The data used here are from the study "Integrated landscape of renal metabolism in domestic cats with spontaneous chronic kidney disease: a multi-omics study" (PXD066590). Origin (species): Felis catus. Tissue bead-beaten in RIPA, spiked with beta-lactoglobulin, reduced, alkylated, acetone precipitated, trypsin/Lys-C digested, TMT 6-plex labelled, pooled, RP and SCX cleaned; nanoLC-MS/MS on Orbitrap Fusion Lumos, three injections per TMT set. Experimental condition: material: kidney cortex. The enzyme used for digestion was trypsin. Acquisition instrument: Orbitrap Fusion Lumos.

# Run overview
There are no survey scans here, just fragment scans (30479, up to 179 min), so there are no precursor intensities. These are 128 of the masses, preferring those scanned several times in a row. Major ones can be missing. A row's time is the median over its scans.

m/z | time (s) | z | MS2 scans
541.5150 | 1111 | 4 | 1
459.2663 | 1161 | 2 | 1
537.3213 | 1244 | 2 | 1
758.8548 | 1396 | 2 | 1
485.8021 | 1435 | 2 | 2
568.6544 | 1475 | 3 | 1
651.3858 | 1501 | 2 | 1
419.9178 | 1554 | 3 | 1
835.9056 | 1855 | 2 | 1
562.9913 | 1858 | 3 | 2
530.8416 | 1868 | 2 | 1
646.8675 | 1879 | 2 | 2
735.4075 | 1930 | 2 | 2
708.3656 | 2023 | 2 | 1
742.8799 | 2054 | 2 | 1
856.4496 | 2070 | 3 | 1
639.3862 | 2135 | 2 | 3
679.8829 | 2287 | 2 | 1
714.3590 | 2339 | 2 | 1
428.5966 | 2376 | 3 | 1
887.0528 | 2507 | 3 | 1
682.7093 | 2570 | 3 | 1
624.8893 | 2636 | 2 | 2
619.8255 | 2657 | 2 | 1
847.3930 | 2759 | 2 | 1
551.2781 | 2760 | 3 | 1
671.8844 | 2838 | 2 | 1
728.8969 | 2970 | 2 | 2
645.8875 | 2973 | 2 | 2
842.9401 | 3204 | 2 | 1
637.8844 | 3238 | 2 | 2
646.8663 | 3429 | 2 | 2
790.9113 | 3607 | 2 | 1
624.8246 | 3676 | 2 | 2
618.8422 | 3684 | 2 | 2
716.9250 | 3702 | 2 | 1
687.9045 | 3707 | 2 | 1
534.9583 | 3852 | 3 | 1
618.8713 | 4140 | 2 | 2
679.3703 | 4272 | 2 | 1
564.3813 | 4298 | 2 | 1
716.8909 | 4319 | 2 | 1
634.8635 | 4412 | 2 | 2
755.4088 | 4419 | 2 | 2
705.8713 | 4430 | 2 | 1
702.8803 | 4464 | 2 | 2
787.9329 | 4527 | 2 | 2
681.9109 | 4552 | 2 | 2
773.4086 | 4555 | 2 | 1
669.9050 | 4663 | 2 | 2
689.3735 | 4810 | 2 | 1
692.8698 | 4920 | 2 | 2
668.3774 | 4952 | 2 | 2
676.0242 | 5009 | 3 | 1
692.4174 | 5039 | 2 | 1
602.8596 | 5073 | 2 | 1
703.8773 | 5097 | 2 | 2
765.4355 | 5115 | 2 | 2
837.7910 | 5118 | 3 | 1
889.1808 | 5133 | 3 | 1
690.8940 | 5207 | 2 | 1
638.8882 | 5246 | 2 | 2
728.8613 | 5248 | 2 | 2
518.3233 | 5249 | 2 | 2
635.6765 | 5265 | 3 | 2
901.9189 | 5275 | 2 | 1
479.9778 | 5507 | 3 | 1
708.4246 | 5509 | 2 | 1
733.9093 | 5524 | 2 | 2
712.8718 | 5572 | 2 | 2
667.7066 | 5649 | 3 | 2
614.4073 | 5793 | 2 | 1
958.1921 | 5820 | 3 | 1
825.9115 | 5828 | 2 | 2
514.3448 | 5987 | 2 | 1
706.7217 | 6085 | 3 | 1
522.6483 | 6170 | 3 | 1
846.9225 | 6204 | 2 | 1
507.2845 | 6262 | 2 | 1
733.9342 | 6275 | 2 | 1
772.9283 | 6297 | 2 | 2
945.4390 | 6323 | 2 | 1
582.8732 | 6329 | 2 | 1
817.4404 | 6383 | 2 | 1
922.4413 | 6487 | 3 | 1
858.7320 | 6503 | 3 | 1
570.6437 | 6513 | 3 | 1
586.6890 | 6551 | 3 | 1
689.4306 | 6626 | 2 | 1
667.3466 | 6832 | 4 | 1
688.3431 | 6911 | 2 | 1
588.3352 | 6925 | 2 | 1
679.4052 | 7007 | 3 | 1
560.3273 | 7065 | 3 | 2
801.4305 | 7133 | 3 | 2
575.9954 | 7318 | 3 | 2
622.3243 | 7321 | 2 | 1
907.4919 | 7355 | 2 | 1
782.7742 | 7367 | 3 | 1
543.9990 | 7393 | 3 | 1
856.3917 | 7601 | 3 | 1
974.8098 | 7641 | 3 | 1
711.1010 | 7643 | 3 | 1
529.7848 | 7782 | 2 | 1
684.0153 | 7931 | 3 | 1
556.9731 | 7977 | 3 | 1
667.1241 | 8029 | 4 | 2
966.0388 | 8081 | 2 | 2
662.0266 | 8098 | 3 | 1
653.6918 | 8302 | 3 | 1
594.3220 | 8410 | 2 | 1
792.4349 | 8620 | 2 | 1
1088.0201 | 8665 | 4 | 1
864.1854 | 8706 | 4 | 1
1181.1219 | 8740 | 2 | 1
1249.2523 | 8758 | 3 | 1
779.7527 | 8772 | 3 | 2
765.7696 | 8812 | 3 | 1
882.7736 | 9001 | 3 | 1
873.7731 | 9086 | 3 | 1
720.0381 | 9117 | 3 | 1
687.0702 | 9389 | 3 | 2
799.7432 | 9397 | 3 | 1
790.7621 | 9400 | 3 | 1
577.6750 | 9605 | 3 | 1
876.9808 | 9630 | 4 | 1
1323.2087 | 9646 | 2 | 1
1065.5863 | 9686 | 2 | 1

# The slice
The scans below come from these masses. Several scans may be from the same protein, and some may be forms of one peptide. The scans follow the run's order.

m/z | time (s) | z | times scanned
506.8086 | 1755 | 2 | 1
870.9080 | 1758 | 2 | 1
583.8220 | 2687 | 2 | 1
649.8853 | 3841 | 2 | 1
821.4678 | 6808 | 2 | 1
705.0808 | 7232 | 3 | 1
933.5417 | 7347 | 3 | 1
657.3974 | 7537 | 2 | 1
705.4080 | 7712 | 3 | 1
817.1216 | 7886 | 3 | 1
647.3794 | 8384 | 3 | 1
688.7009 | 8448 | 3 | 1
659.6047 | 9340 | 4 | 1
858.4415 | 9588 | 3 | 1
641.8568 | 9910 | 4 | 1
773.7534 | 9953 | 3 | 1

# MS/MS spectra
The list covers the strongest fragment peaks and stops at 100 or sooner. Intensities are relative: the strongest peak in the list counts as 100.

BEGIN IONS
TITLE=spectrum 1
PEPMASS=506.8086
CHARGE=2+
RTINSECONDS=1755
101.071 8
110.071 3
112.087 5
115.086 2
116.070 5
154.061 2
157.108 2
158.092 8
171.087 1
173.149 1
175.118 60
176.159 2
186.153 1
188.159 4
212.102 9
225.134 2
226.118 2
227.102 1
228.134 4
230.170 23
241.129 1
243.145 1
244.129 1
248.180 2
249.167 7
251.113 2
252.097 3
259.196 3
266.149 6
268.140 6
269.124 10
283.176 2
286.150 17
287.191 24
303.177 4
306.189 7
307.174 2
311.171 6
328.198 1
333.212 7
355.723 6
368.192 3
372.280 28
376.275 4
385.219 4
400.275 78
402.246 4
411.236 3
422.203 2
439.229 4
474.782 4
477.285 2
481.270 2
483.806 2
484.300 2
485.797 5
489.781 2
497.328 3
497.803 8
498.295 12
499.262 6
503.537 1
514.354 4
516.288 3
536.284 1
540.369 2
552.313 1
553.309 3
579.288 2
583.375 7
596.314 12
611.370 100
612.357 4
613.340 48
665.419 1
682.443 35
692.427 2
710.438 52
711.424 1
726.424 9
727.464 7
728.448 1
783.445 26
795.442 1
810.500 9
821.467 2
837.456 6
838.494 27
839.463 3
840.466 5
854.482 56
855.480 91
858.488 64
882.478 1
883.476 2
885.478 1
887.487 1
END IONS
Match: [TMT6plex]-GLPNVQR (almost certain)
Peak identities: 611.370 -> b4; 400.275 -> b2; 175.118 -> y1; 710.438 -> b5; 613.340 -> y5; 682.443 -> a5; 372.280 -> a2; 838.494 -> b6; 287.191 -> b1; 230.170 -> tag ion; 286.150 -> y2-NH3; 596.314 -> y5-NH3; 498.295 -> p-NH3^2; 726.424 -> y6; 810.500 -> a6; 212.102 -> int(PN); 158.092 -> y1-NH3; 497.803 -> p-H2O^2; 101.071 -> imm Q; 583.375 -> a4; 311.171 -> int(PNV); 499.262 -> y4-NH3; 112.087 -> imm R-NH3; 303.177 -> y2; 439.229 -> int(PNVQ); 385.219 -> y3-NH3; 228.134 -> int(VQ); 402.246 -> y3; 259.196 -> a1; 516.288 -> y4; 497.328 -> b3; 821.467 -> b6-NH3; 307.174 -> y5^2; 692.427 -> b5-H2O; 157.108 -> y1-H2O

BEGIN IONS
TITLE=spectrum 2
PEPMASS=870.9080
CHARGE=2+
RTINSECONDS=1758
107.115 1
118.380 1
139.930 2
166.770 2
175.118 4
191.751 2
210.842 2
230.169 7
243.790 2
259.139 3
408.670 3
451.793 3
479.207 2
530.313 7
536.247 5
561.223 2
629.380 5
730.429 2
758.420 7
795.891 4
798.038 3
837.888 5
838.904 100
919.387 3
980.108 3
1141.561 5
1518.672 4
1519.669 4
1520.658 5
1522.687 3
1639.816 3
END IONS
Match: [TMT6plex]-GGSVVEM[Oxidation]QGDEMTR (highly likely)
Peak identities: 838.904 -> p-CH4SO^2; 230.169 -> tag ion; 530.313 -> b4; 758.420 -> b6; 629.380 -> b5; 536.247 -> y4; 1141.561 -> b10-CH4SO; 175.118 -> y1; 919.387 -> y8-CH4SO; 259.139 -> y2-NH3; 730.429 -> a6

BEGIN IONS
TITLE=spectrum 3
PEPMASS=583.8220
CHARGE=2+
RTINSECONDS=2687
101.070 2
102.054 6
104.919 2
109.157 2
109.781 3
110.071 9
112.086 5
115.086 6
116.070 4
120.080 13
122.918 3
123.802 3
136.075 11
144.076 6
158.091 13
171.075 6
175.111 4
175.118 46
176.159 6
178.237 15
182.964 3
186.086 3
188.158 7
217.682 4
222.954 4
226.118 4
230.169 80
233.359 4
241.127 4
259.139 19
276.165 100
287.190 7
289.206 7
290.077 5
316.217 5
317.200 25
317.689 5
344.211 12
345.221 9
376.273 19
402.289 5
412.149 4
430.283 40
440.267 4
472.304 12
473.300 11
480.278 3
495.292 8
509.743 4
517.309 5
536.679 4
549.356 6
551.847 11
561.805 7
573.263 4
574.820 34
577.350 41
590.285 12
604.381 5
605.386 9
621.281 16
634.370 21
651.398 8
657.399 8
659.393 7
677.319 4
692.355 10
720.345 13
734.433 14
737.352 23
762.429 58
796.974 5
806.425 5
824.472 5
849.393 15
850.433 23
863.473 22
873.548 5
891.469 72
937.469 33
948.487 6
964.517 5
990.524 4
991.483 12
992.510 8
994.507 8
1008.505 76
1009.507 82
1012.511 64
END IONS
Match: [TMT6plex]-SLFGQETR (almost certain)
Peak identities: 276.165 -> y2; 230.169 -> tag ion; 891.469 -> b6; 762.429 -> b5; 175.118 -> y1; 577.350 -> b3; 430.283 -> b2; 317.200 -> b1; 737.352 -> y6; 850.433 -> y7; 863.473 -> a6; 634.370 -> b4; 259.139 -> y2-NH3; 734.433 -> a5; 158.091 -> y1-NH3; 120.080 -> imm F; 590.285 -> y5; 992.510 -> b7; 289.206 -> a1; 549.356 -> a3; 102.054 -> imm E; 112.086 -> imm R-NH3; 402.289 -> a2; 964.517 -> a7; 573.263 -> y5-NH3; 186.086 -> int(GQ); 101.070 -> imm Q

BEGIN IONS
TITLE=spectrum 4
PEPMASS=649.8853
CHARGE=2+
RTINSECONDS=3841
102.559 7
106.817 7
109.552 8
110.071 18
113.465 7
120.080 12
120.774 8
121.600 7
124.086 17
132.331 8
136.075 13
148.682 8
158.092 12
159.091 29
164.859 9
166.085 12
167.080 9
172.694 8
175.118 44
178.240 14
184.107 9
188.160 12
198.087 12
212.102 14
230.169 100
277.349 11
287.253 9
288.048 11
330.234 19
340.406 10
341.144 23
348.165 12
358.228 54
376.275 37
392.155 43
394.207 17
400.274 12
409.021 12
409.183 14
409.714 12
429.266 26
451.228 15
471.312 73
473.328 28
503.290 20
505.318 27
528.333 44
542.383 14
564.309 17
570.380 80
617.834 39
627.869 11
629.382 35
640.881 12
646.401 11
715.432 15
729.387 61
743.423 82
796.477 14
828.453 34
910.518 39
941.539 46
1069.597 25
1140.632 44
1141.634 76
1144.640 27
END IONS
Match: [TMT6plex]-QLVPENLTR (almost certain)
Peak identities: 230.169 -> tag ion; 570.380 -> b3; 471.312 -> b2; 729.387 -> y6; 358.228 -> b1; 941.539 -> y8; 175.118 -> y1; 910.518 -> b6; 828.453 -> y7; 341.144 -> int(PEN); 503.290 -> y4; 330.234 -> a1; 542.383 -> a3; 796.477 -> b5; 158.092 -> y1-NH3; 640.881 -> p-H2O^2

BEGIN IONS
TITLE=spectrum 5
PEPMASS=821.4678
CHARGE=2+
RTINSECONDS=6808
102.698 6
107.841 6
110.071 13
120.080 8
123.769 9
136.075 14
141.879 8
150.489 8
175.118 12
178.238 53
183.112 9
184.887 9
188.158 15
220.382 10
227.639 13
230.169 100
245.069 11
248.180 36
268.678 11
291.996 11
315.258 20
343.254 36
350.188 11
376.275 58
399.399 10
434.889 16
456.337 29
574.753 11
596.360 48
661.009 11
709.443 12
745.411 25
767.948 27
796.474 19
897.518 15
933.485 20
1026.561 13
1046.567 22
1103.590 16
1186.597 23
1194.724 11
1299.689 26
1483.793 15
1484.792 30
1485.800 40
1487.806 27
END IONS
Match: [TMT6plex]-LLC[Carbamidomethyl]ETSLGYK[TMT6plex] (almost certain)
Peak identities: 230.169 -> tag ion; 376.275 -> y1; 596.360 -> y3; 343.254 -> b1; 456.337 -> b2; 1299.689 -> y9; 745.411 -> b4; 1186.597 -> y8; 1046.567 -> b7; 315.258 -> a1; 933.485 -> b6; 796.474 -> y5; 1103.590 -> b8; 897.518 -> y6; 136.075 -> imm Y; 1026.561 -> y7; 709.443 -> y4

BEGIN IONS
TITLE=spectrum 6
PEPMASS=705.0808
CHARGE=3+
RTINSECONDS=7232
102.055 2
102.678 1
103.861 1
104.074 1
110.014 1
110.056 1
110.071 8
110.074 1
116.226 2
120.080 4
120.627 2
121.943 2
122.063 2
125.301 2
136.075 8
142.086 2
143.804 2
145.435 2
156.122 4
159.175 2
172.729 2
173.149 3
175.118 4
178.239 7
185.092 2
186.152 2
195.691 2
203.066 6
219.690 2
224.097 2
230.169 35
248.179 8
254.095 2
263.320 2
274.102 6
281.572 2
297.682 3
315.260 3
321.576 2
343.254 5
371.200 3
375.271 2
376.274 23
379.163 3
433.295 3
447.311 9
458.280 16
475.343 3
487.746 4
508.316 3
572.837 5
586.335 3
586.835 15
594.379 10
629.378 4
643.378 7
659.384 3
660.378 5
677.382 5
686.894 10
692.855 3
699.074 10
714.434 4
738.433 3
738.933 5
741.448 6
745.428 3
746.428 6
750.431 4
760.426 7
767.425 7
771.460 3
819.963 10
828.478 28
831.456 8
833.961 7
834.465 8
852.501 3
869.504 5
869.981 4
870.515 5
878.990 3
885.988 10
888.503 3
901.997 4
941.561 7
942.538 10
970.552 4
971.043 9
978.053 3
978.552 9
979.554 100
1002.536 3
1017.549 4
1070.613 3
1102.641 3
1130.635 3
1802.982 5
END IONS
Match: [TMT6plex]-LDNNK[TMT6plex]ELSFFAK[TMT6plex] (almost certain)
Peak identities: 230.169 -> tag ion; 828.478 -> y5; 376.274 -> y1; 458.280 -> b2; 586.835 -> b6^2; 885.988 -> y11^2; 699.074 -> p-H2O^3; 819.963 -> y10-NH3^2; 686.894 -> b8^2; 594.379 -> y3; 447.311 -> y2; 834.465 -> b10^2 iso1; 760.426 -> b9^2; 941.561 -> y6; 833.961 -> b10^2; 643.378 -> b7^2; 741.448 -> y4; 343.254 -> b1; 120.080 -> imm F; 714.434 -> y8^2; 1070.613 -> y7; 771.460 -> y9^2; 315.260 -> a1; 102.055 -> imm E

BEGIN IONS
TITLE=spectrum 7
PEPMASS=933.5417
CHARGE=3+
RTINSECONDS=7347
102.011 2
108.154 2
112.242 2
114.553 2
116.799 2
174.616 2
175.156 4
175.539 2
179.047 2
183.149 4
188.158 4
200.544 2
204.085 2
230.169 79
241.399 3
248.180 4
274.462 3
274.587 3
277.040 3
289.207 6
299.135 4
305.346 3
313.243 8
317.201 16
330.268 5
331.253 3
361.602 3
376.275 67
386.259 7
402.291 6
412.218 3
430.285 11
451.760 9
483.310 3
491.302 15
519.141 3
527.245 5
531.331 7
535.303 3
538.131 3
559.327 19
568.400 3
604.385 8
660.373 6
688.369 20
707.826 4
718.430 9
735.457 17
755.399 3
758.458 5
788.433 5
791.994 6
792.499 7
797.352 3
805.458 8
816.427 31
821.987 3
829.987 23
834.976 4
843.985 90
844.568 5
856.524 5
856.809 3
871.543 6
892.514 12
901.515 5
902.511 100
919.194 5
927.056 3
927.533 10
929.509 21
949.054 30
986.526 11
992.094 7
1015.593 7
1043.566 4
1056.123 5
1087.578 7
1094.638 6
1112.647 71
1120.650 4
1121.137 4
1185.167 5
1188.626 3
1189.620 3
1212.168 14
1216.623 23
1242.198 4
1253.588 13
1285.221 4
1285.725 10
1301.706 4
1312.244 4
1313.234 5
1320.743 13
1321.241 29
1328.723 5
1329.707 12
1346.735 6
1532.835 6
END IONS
Match: [TMT6plex]-SIEEQLGTEIK[TMT6plex]PIPSNIDK[TMT6plex] (almost certain)
Peak identities: 902.511 -> y6; 843.985 -> b11^2; 230.169 -> tag ion; 1112.647 -> y8; 376.275 -> y1; 816.427 -> b5; 949.054 -> b13^2; 1216.623 -> b9; 929.509 -> b6; 688.369 -> b4; 559.327 -> b3; 735.457 -> y9^2; 317.201 -> b1; 491.302 -> y2; 1212.168 -> b18^2; 1329.707 -> b10; 892.514 -> b12^2; 430.285 -> b2; 986.526 -> b7; 927.533 -> p-H2O^3; 718.430 -> y4; 451.760 -> y6^2; 604.385 -> y3; 805.458 -> y5; 1087.578 -> b8; 792.499 -> y10^2 iso1; 1015.593 -> y7; 992.094 -> y14^2; 531.331 -> a3; 1094.638 -> y8-H2O; 660.373 -> a4; 791.994 -> y10^2; 402.291 -> a2; 289.207 -> a1; 856.524 -> y11^2; 527.245 -> int(PSNID); 1185.167 -> y17^2; 901.515 -> a6; 1056.123 -> y15^2; 788.433 -> y5-NH3; 834.976 -> b11-H2O^2; 1120.650 -> y16^2; 1301.706 -> a10; 299.135 -> int(PSN); 1189.620 -> a9 iso1; 1188.626 -> a9; 568.400 -> int(IK[TMT6plex]P); 412.218 -> int(IPSN)

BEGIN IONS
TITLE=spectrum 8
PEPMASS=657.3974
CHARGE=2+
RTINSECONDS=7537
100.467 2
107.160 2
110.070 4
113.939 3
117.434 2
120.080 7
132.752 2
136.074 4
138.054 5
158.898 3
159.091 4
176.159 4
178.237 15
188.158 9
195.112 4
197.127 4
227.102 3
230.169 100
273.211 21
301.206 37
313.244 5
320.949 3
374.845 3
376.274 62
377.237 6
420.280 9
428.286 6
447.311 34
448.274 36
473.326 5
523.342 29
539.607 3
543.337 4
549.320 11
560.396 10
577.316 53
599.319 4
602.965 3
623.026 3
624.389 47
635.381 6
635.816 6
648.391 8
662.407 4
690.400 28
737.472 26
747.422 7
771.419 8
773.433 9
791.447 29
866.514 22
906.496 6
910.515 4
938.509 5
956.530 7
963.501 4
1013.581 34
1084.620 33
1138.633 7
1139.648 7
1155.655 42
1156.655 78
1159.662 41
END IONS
Match: [TMT6plex]-AFELTFK[TMT6plex] (almost certain)
Peak identities: 230.169 -> tag ion; 376.274 -> y1; 577.316 -> b3; 624.389 -> y3; 301.206 -> b1; 448.274 -> b2; 1013.581 -> y6; 791.447 -> b5; 523.342 -> y2; 690.400 -> b4; 737.472 -> y4; 866.514 -> y5; 273.211 -> a1; 549.320 -> a3; 773.433 -> b5-H2O; 420.280 -> a2; 648.391 -> p-H2O^2; 120.080 -> imm F; 938.509 -> b6; 662.407 -> a4; 910.515 -> a6

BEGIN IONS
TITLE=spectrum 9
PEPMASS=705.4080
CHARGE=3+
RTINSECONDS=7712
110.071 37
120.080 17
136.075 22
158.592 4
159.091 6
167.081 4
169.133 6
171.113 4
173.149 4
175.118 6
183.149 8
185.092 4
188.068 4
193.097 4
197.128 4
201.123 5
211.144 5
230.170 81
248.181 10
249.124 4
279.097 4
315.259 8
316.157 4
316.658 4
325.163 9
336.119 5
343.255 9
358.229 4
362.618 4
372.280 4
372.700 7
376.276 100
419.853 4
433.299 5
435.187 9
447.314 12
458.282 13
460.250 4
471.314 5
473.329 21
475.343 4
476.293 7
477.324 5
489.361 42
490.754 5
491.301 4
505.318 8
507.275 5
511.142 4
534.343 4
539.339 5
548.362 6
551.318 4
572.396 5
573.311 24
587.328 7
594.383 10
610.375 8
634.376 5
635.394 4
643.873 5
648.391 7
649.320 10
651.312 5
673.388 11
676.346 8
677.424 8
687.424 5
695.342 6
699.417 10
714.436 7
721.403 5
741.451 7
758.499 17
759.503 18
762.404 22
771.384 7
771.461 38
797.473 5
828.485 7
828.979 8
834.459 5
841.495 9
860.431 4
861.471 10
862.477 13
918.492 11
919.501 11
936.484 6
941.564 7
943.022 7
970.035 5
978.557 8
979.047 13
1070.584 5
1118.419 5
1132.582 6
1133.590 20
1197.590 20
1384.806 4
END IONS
Relative to scan 6, this peptide measures about 0.98 Da heavier. Shared peaks include scan 6's y1, y2, y3, y4, y5, y6, y8^2 and y9^2. Shifted by that mass, divided by the ion's charge: scan 6's b6^2 to 587.328, b7^2 to 643.873, b10^2 to 834.459.
Match: [TMT6plex]-LDN[Deamidated]NK[TMT6plex]ELSFFAK[TMT6plex] (almost certain)
Peak identities: 376.276 -> y1; 230.170 -> tag ion; 771.461 -> y9^2; 573.311 -> b3; 120.080 -> imm F; 458.282 -> b2; 447.314 -> y2; 594.383 -> y3; 343.255 -> b1; 315.259 -> a1; 828.979 -> y10^2; 714.436 -> y8^2; 587.328 -> b6^2; 741.451 -> y4; 828.485 -> y5; 941.564 -> y6; 834.459 -> b10^2; 643.873 -> b7^2; 687.424 -> int(K[TMT6plex]ELS)

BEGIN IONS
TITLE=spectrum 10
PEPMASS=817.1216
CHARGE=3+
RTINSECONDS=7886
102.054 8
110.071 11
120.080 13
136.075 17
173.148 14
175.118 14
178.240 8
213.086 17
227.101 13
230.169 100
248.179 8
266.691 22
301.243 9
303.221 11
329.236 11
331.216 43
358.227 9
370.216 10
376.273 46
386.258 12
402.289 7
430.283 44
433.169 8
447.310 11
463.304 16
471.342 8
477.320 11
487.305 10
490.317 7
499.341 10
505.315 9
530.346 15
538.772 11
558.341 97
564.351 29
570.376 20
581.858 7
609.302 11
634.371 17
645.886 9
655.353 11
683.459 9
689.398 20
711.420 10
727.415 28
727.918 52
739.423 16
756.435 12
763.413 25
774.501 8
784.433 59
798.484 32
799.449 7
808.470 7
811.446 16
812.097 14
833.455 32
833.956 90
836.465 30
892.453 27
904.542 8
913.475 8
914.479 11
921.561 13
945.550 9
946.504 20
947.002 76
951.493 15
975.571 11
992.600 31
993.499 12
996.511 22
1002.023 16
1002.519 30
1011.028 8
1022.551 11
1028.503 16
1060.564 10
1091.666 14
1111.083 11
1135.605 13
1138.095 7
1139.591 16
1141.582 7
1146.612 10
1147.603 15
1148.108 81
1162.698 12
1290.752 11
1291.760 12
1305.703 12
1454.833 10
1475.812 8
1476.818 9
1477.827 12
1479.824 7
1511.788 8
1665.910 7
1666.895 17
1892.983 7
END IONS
Match: [TMT6plex]-TVQPEPDYGAAVAFLEK[TMT6plex]R (almost certain)
Peak identities: 230.169 -> tag ion; 558.341 -> b3; 784.433 -> b5; 430.283 -> b2; 331.216 -> b1; 833.455 -> y13^2; 992.600 -> y6; 1002.519 -> y16-NH3^2 iso1; 727.415 -> y11^2; 266.691 -> y2^2; 996.511 -> b7; 946.504 -> y15^2; 136.075 -> imm Y; 811.446 -> p-NH3^3; 1002.023 -> y16-NH3^2; 530.346 -> a3; 175.118 -> y1; 1091.666 -> y7; 120.080 -> imm F; 921.561 -> y5; 1291.760 -> y10 iso1; 1162.698 -> y8; 756.435 -> a5; 975.571 -> y6-NH3; 303.221 -> a1; 1290.752 -> y10; 645.886 -> y10^2; 433.169 -> int(PDYG); 904.542 -> y5-NH3; 774.501 -> y4; 102.054 -> imm E; 1665.910 -> y13; 402.289 -> a2; 581.858 -> y8^2

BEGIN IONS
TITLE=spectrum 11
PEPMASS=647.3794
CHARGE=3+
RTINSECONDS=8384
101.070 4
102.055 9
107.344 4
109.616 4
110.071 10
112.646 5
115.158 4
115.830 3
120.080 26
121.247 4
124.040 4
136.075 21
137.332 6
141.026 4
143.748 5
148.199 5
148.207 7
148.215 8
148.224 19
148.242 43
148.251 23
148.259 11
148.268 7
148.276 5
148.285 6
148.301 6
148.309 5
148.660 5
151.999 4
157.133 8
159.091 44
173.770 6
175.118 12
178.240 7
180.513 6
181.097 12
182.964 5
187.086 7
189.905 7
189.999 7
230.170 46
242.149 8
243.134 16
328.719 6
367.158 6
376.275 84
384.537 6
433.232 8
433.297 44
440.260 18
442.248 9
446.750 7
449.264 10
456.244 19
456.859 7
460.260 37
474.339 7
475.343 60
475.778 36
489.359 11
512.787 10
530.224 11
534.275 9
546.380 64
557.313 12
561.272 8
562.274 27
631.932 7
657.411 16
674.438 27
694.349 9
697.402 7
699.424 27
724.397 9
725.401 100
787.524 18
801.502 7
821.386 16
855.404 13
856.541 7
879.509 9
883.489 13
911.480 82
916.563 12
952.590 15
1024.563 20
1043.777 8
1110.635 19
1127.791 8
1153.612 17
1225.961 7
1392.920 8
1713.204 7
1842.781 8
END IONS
Match: [TMT6plex]-TEPPAWLELQAVK[TMT6plex] (almost certain)
Peak identities: 725.401 -> b5; 376.275 -> y1; 911.480 -> b6; 546.380 -> y3; 475.343 -> y2; 230.170 -> tag ion; 159.091 -> imm W; 460.260 -> b2; 674.438 -> y4; 1024.563 -> b7; 787.524 -> y5; 1153.612 -> b8; 657.411 -> y4-NH3; 243.134 -> int(LE); 883.489 -> a6; 557.313 -> b3; 916.563 -> y6; 102.055 -> imm E; 442.248 -> b2-H2O; 242.149 -> int(LQ); 697.402 -> a5; 101.070 -> imm Q

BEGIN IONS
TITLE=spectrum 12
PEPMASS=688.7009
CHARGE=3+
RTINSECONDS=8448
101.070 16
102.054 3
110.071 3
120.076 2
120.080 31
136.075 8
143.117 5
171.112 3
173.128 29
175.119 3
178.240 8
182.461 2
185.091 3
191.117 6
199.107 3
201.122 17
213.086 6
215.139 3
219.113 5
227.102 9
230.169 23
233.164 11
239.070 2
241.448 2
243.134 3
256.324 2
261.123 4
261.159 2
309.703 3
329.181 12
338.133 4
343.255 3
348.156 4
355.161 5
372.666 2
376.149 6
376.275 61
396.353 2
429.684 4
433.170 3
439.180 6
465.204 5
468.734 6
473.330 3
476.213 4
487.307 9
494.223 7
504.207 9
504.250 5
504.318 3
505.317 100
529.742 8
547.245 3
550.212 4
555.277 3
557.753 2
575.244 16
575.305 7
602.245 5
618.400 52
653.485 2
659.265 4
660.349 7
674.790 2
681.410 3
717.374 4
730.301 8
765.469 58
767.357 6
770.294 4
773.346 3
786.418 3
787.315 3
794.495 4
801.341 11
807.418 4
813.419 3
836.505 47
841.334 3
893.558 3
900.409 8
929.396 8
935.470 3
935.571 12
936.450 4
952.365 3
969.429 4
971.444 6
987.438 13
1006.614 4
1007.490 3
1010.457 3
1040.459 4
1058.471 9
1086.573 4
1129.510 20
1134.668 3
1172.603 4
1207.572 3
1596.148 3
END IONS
Match: TVQPEPDYGAAVAFLEK[TMT6plex] (almost certain)
Peak identities: 505.317 -> y2; 376.275 -> y1; 765.469 -> y4; 618.400 -> y3; 836.505 -> y5; 120.080 -> imm F; 173.128 -> a2; 230.169 -> tag ion; 1129.510 -> b11; 201.122 -> b2; 101.070 -> imm Q; 575.244 -> int(PDYGAA); 987.438 -> b9; 329.181 -> b3; 935.571 -> y6; 233.164 -> int(FL-CO); 504.207 -> int(PDYGA); 227.102 -> int(PE); 1058.471 -> b10; 487.307 -> y2-H2O; 136.075 -> imm Y; 213.086 -> int(PD); 439.180 -> int(PEPD); 767.357 -> b7; 376.149 -> int(PDY); 191.117 -> int(AF-CO); 602.245 -> int(PEPDY); 219.113 -> int(AF); 143.117 -> int(AV-CO); 355.161 -> int(QPE); 1040.459 -> b10-H2O; 1006.614 -> y7; 659.265 -> int(PEPDYG); 969.429 -> b9-H2O; 1134.668 -> y9; 309.703 -> y3^2; 185.091 -> int(PD-CO); 555.277 -> b5; 433.170 -> int(PDYG); 171.112 -> int(AV); 243.134 -> int(LE); 102.054 -> imm E; 215.139 -> int(LE-CO); 199.107 -> int(PE-CO); 261.159 -> int(FL)

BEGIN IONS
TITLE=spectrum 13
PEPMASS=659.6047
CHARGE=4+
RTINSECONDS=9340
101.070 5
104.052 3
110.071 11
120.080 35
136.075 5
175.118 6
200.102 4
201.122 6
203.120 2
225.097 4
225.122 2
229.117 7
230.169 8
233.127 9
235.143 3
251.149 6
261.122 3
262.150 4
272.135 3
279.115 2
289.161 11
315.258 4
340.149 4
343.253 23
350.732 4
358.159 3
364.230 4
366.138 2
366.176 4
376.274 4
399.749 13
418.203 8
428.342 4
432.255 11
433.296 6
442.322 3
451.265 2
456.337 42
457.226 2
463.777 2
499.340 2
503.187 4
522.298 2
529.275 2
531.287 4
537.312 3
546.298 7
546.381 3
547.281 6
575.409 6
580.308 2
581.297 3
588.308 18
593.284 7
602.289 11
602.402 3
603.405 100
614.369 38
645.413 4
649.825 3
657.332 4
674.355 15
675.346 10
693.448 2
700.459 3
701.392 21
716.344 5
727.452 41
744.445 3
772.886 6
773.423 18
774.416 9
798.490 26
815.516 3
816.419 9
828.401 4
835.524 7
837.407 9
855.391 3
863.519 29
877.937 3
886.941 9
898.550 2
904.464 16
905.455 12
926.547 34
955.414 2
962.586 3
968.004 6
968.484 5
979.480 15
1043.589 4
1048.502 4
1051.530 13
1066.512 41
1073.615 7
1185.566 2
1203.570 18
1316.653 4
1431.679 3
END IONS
Match: [TMT6plex]-LIFPYVELDLHSYDLGIENR (almost certain)
Peak identities: 603.405 -> b3; 456.337 -> b2; 1066.512 -> y9; 120.080 -> imm F; 863.519 -> b5; 343.253 -> b1; 701.392 -> y6; 1203.570 -> y10; 588.308 -> y5; 979.480 -> y8; 289.161 -> y2; 110.071 -> imm H; 602.289 -> y10^2; 233.127 -> int(PY-CO); 886.941 -> y15^2; 816.419 -> y7; 837.407 -> y14^2; 230.169 -> tag ion; 418.203 -> y3; 229.117 -> int(VE); 835.524 -> a5; 1073.615 -> b7-H2O; 593.284 -> y10-H2O^2; 968.004 -> b14^2; 175.118 -> y1; 772.886 -> y13^2; 201.122 -> int(VE-CO); 251.149 -> int(LH); 575.409 -> a3; 136.075 -> imm Y; 716.344 -> y12^2; 315.258 -> a1; 828.401 -> y14-H2O^2; 503.187 -> int(HSYD); 225.097 -> int(HS); 366.176 -> int(DLH); 1316.653 -> y11; 428.342 -> a2; 340.149 -> int(ELD-H2O); 531.287 -> y4; 1048.502 -> y9-H2O; 261.122 -> int(PY); 272.135 -> y2-NH3; 358.159 -> int(ELD); 649.825 -> y11-H2O^2; 700.459 -> b4; 1431.679 -> y12; 877.937 -> y15-H2O^2; 962.586 -> b6; 1185.566 -> y10-H2O; 457.226 -> int(VELD)
Another precursor seems to contribute: [TMT6plex]-IVGDLAQFMVQNGLSR, charge 3, m/z 659.70; its peaks: 262.150 -> y2; 432.255 -> y4; 442.322 -> b2; 499.340 -> b3; 546.298 -> y5; 614.369 -> b4; 674.355 -> y6; 727.452 -> b5; 773.423 -> y7; 798.490 -> b6; 904.464 -> y8; 926.547 -> b7; 1051.530 -> y9

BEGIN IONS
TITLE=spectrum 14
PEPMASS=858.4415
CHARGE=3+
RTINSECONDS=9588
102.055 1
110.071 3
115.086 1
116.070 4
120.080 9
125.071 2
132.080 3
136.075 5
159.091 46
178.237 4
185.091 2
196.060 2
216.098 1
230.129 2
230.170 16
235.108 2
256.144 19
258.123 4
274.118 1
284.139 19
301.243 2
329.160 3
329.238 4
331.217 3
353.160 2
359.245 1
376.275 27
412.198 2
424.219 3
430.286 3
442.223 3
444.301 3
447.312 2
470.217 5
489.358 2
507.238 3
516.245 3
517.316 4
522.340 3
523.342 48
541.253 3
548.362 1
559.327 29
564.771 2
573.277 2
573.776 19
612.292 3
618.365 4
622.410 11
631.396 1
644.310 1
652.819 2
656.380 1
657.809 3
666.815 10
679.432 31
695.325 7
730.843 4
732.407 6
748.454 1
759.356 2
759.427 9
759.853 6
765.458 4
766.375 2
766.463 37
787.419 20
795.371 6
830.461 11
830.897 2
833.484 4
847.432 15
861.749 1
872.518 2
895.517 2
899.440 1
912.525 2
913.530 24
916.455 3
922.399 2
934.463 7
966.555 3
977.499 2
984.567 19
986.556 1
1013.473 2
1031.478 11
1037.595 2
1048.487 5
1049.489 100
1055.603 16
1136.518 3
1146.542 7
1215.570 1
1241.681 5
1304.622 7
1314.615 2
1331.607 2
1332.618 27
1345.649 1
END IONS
Match: [TMT6plex]-VTSTNDSDPWWAAFSGVFK[TMT6plex] (almost certain)
Peak identities: 1049.489 -> b8; 523.342 -> y2; 159.091 -> imm W; 766.463 -> y5; 679.432 -> y4; 1332.618 -> b10; 376.275 -> y1; 913.530 -> y6; 284.139 -> int(PW); 256.144 -> int(PW-CO); 984.567 -> y7; 230.170 -> tag ion; 1055.603 -> y8; 847.432 -> b6; 622.410 -> y3; 1031.478 -> b8-H2O; 120.080 -> imm F; 1146.542 -> b9; 1304.622 -> a10; 934.463 -> b7; 732.407 -> b5; 1241.681 -> y9; 470.217 -> int(PWW); 258.123 -> int(WA); 329.238 -> b1; 517.316 -> b3; 618.365 -> b4; 430.286 -> b2; 541.253 -> int(PWWA); 329.160 -> int(WAA); 612.292 -> int(PWWAA); 966.555 -> y7-H2O; 916.455 -> b7-H2O; 1037.595 -> y8-H2O; 895.517 -> y6-H2O; 759.356 -> int(PWWAAF); 230.129 -> int(WA-CO); 1314.615 -> b10-H2O; 235.108 -> int(FS); 301.243 -> a1; 748.454 -> y5-H2O; 216.098 -> int(TN); 359.245 -> y1-NH3

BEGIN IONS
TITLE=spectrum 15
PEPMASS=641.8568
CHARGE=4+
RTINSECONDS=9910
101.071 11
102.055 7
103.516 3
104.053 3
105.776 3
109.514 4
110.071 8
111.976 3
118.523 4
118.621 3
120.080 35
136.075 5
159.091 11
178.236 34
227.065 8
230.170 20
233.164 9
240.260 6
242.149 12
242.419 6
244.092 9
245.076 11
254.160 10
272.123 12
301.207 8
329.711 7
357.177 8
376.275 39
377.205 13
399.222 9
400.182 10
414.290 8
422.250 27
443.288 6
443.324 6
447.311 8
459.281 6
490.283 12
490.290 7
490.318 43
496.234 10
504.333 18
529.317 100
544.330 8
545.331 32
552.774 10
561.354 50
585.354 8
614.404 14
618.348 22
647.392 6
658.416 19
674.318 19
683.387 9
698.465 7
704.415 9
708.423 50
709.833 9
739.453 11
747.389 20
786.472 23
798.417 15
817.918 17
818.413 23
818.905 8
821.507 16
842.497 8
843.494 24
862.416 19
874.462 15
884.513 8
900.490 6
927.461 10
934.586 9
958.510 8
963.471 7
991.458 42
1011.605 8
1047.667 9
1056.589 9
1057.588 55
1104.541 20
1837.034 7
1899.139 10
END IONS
Match: [TMT6plex]-M[Oxidation]LQEDELQDAVLLLFANK[TMT6plex] (almost certain)
Peak identities: 561.354 -> y3; 708.423 -> y4; 490.318 -> y2; 991.458 -> b6; 376.275 -> y1; 120.080 -> imm F; 843.494 -> y13-NH3^2; 618.348 -> b3; 747.389 -> b4; 230.170 -> tag ion; 1104.541 -> b7; 862.416 -> b5; 821.507 -> y5; 798.417 -> b5-CH4SO; 377.205 -> b1; 101.071 -> imm Q; 927.461 -> b6-CH4SO; 1047.667 -> y7; 399.222 -> int(DAVL); 683.387 -> b4-CH4SO; 934.586 -> y6; 357.177 -> int(LQD); 544.330 -> y3-NH3; 102.055 -> imm E; 490.290 -> b2; 459.281 -> y6-NH3^2; 104.053 -> imm M

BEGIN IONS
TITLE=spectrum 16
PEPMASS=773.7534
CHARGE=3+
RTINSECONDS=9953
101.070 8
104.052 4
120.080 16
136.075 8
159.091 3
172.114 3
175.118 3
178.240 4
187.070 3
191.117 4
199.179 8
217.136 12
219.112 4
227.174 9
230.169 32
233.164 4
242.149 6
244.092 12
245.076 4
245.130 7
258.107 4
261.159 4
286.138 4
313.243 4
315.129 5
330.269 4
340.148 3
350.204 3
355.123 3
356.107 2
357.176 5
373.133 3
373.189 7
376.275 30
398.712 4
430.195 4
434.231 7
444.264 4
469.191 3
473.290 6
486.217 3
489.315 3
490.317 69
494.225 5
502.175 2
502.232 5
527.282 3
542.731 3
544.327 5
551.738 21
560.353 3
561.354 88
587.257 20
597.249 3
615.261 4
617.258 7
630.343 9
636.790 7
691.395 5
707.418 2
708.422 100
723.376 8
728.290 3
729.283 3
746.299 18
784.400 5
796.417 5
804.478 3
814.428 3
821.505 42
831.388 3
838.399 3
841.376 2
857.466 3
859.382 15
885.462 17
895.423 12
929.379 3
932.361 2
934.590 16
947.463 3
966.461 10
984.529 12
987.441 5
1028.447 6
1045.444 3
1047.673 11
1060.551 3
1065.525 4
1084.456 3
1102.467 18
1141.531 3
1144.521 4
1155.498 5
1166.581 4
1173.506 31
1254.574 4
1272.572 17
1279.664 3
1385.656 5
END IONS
Against scan 15, the neutral mass is about 245.16 Da lighter. Shared peaks include that scan's y1, y2, y3, y4, y5, y6 and y7. Moved by the same mass: scan 15's b2 to 245.130, b3 to 373.189, b4 to 502.232, b5 to 617.258, b6 to 746.299.
Match: MLQEDELQDAVLLLFANK[TMT6plex] (almost certain)
Peak identities: 708.422 -> y4; 561.354 -> y3; 490.317 -> y2; 821.505 -> y5; 230.169 -> tag ion; 1173.506 -> b10; 376.275 -> y1; 1102.467 -> b9; 746.299 -> b6; 1272.572 -> b11; 934.590 -> y6; 120.080 -> imm F; 859.382 -> b7; 244.092 -> int(QD); 217.136 -> a2; 1047.673 -> y7; 227.174 -> int(LL); 199.179 -> int(LL-CO); 101.070 -> imm Q; 245.130 -> b2; 373.189 -> b3; 617.258 -> b5; 473.290 -> y2-NH3; 242.149 -> int(LQ); 691.395 -> y4-NH3; 1155.498 -> b10-H2O; 502.232 -> b4; 357.176 -> int(LQD); 987.441 -> b8; 544.327 -> y3-NH3; 1385.656 -> b12; 315.129 -> int(QDA); 233.164 -> int(LF-CO); 261.159 -> int(LF); 104.052 -> imm M; 1254.574 -> b11-H2O; 219.112 -> int(FA); 258.107 -> int(QE); 245.076 -> int(ED); 286.138 -> int(DAV); 191.117 -> int(FA-CO); 486.217 -> int(LQED); 804.478 -> y5-NH3; 373.133 -> int(QED); 728.290 -> b6-H2O; 355.123 -> int(QED-H2O); 187.070 -> int(DA); 831.388 -> a7; 1084.456 -> b9-H2O; 502.175 -> int(QEDE); 841.376 -> b7-H2O

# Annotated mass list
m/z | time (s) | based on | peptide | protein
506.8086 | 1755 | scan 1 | [TMT6plex]-GLPNVQR | IDH1
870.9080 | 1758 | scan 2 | [TMT6plex]-GGSVVEM[Oxidation]QGDEMTR | IDH1
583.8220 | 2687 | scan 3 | [TMT6plex]-SLFGQETR | SLC13A3
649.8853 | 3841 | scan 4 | [TMT6plex]-QLVPENLTR | MYO7B
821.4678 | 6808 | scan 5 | [TMT6plex]-LLC[Carbamidomethyl]ETSLGYK[TMT6plex] | MYO7B
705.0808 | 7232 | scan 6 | [TMT6plex]-LDNNK[TMT6plex]ELSFFAK[TMT6plex] | IDH1
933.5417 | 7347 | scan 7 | [TMT6plex]-SIEEQLGTEIK[TMT6plex]PIPSNIDK[TMT6plex] | DDX6
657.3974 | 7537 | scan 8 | [TMT6plex]-AFELTFK[TMT6plex] | DDOST
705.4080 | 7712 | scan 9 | [TMT6plex]-LDN[Deamidated]NK[TMT6plex]ELSFFAK[TMT6plex] | IDH1
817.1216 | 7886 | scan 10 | [TMT6plex]-TVQPEPDYGAAVAFLEK[TMT6plex]R | GFUS
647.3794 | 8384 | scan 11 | [TMT6plex]-TEPPAWLELQAVK[TMT6plex] | MYO7B
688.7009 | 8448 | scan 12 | TVQPEPDYGAAVAFLEK[TMT6plex] | GFUS
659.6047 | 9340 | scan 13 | [TMT6plex]-LIFPYVELDLHSYDLGIENR | IDH1
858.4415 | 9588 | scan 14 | [TMT6plex]-VTSTNDSDPWWAAFSGVFK[TMT6plex] | GFUS
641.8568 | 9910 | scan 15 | [TMT6plex]-M[Oxidation]LQEDELQDAVLLLFANK[TMT6plex] | ADP-ribosylation factor (A0ABI7ZT40)
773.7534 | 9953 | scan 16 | MLQEDELQDAVLLLFANK[TMT6plex] | ADP-ribosylation factor (A0ABI7ZT40)

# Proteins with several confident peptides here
- Scans 1, 2, 6, 9 and 13: 4 peptides of Isocitrate dehydrogenase [NADP] (IDH1, A0ABI7YFB6). These scans cover residues 7-20, 30-49, 357-368 and 393-399 of its 425 residues.
- Scans 4, 5 and 11: 3 peptides of Myosin VIIB (MYO7B, A0ABI7YG53). These scans cover residues 1180-1192, 1960-1968 and 2078-2087 of its 2115 residues.
- Scans 10, 12 and 14: 3 peptides of N-acyl-aliphatic-L-amino acid amidohydrolase (GFUS, A0ABI8A0W7). These scans cover residues 74-91 and 364-382 of its 458 residues.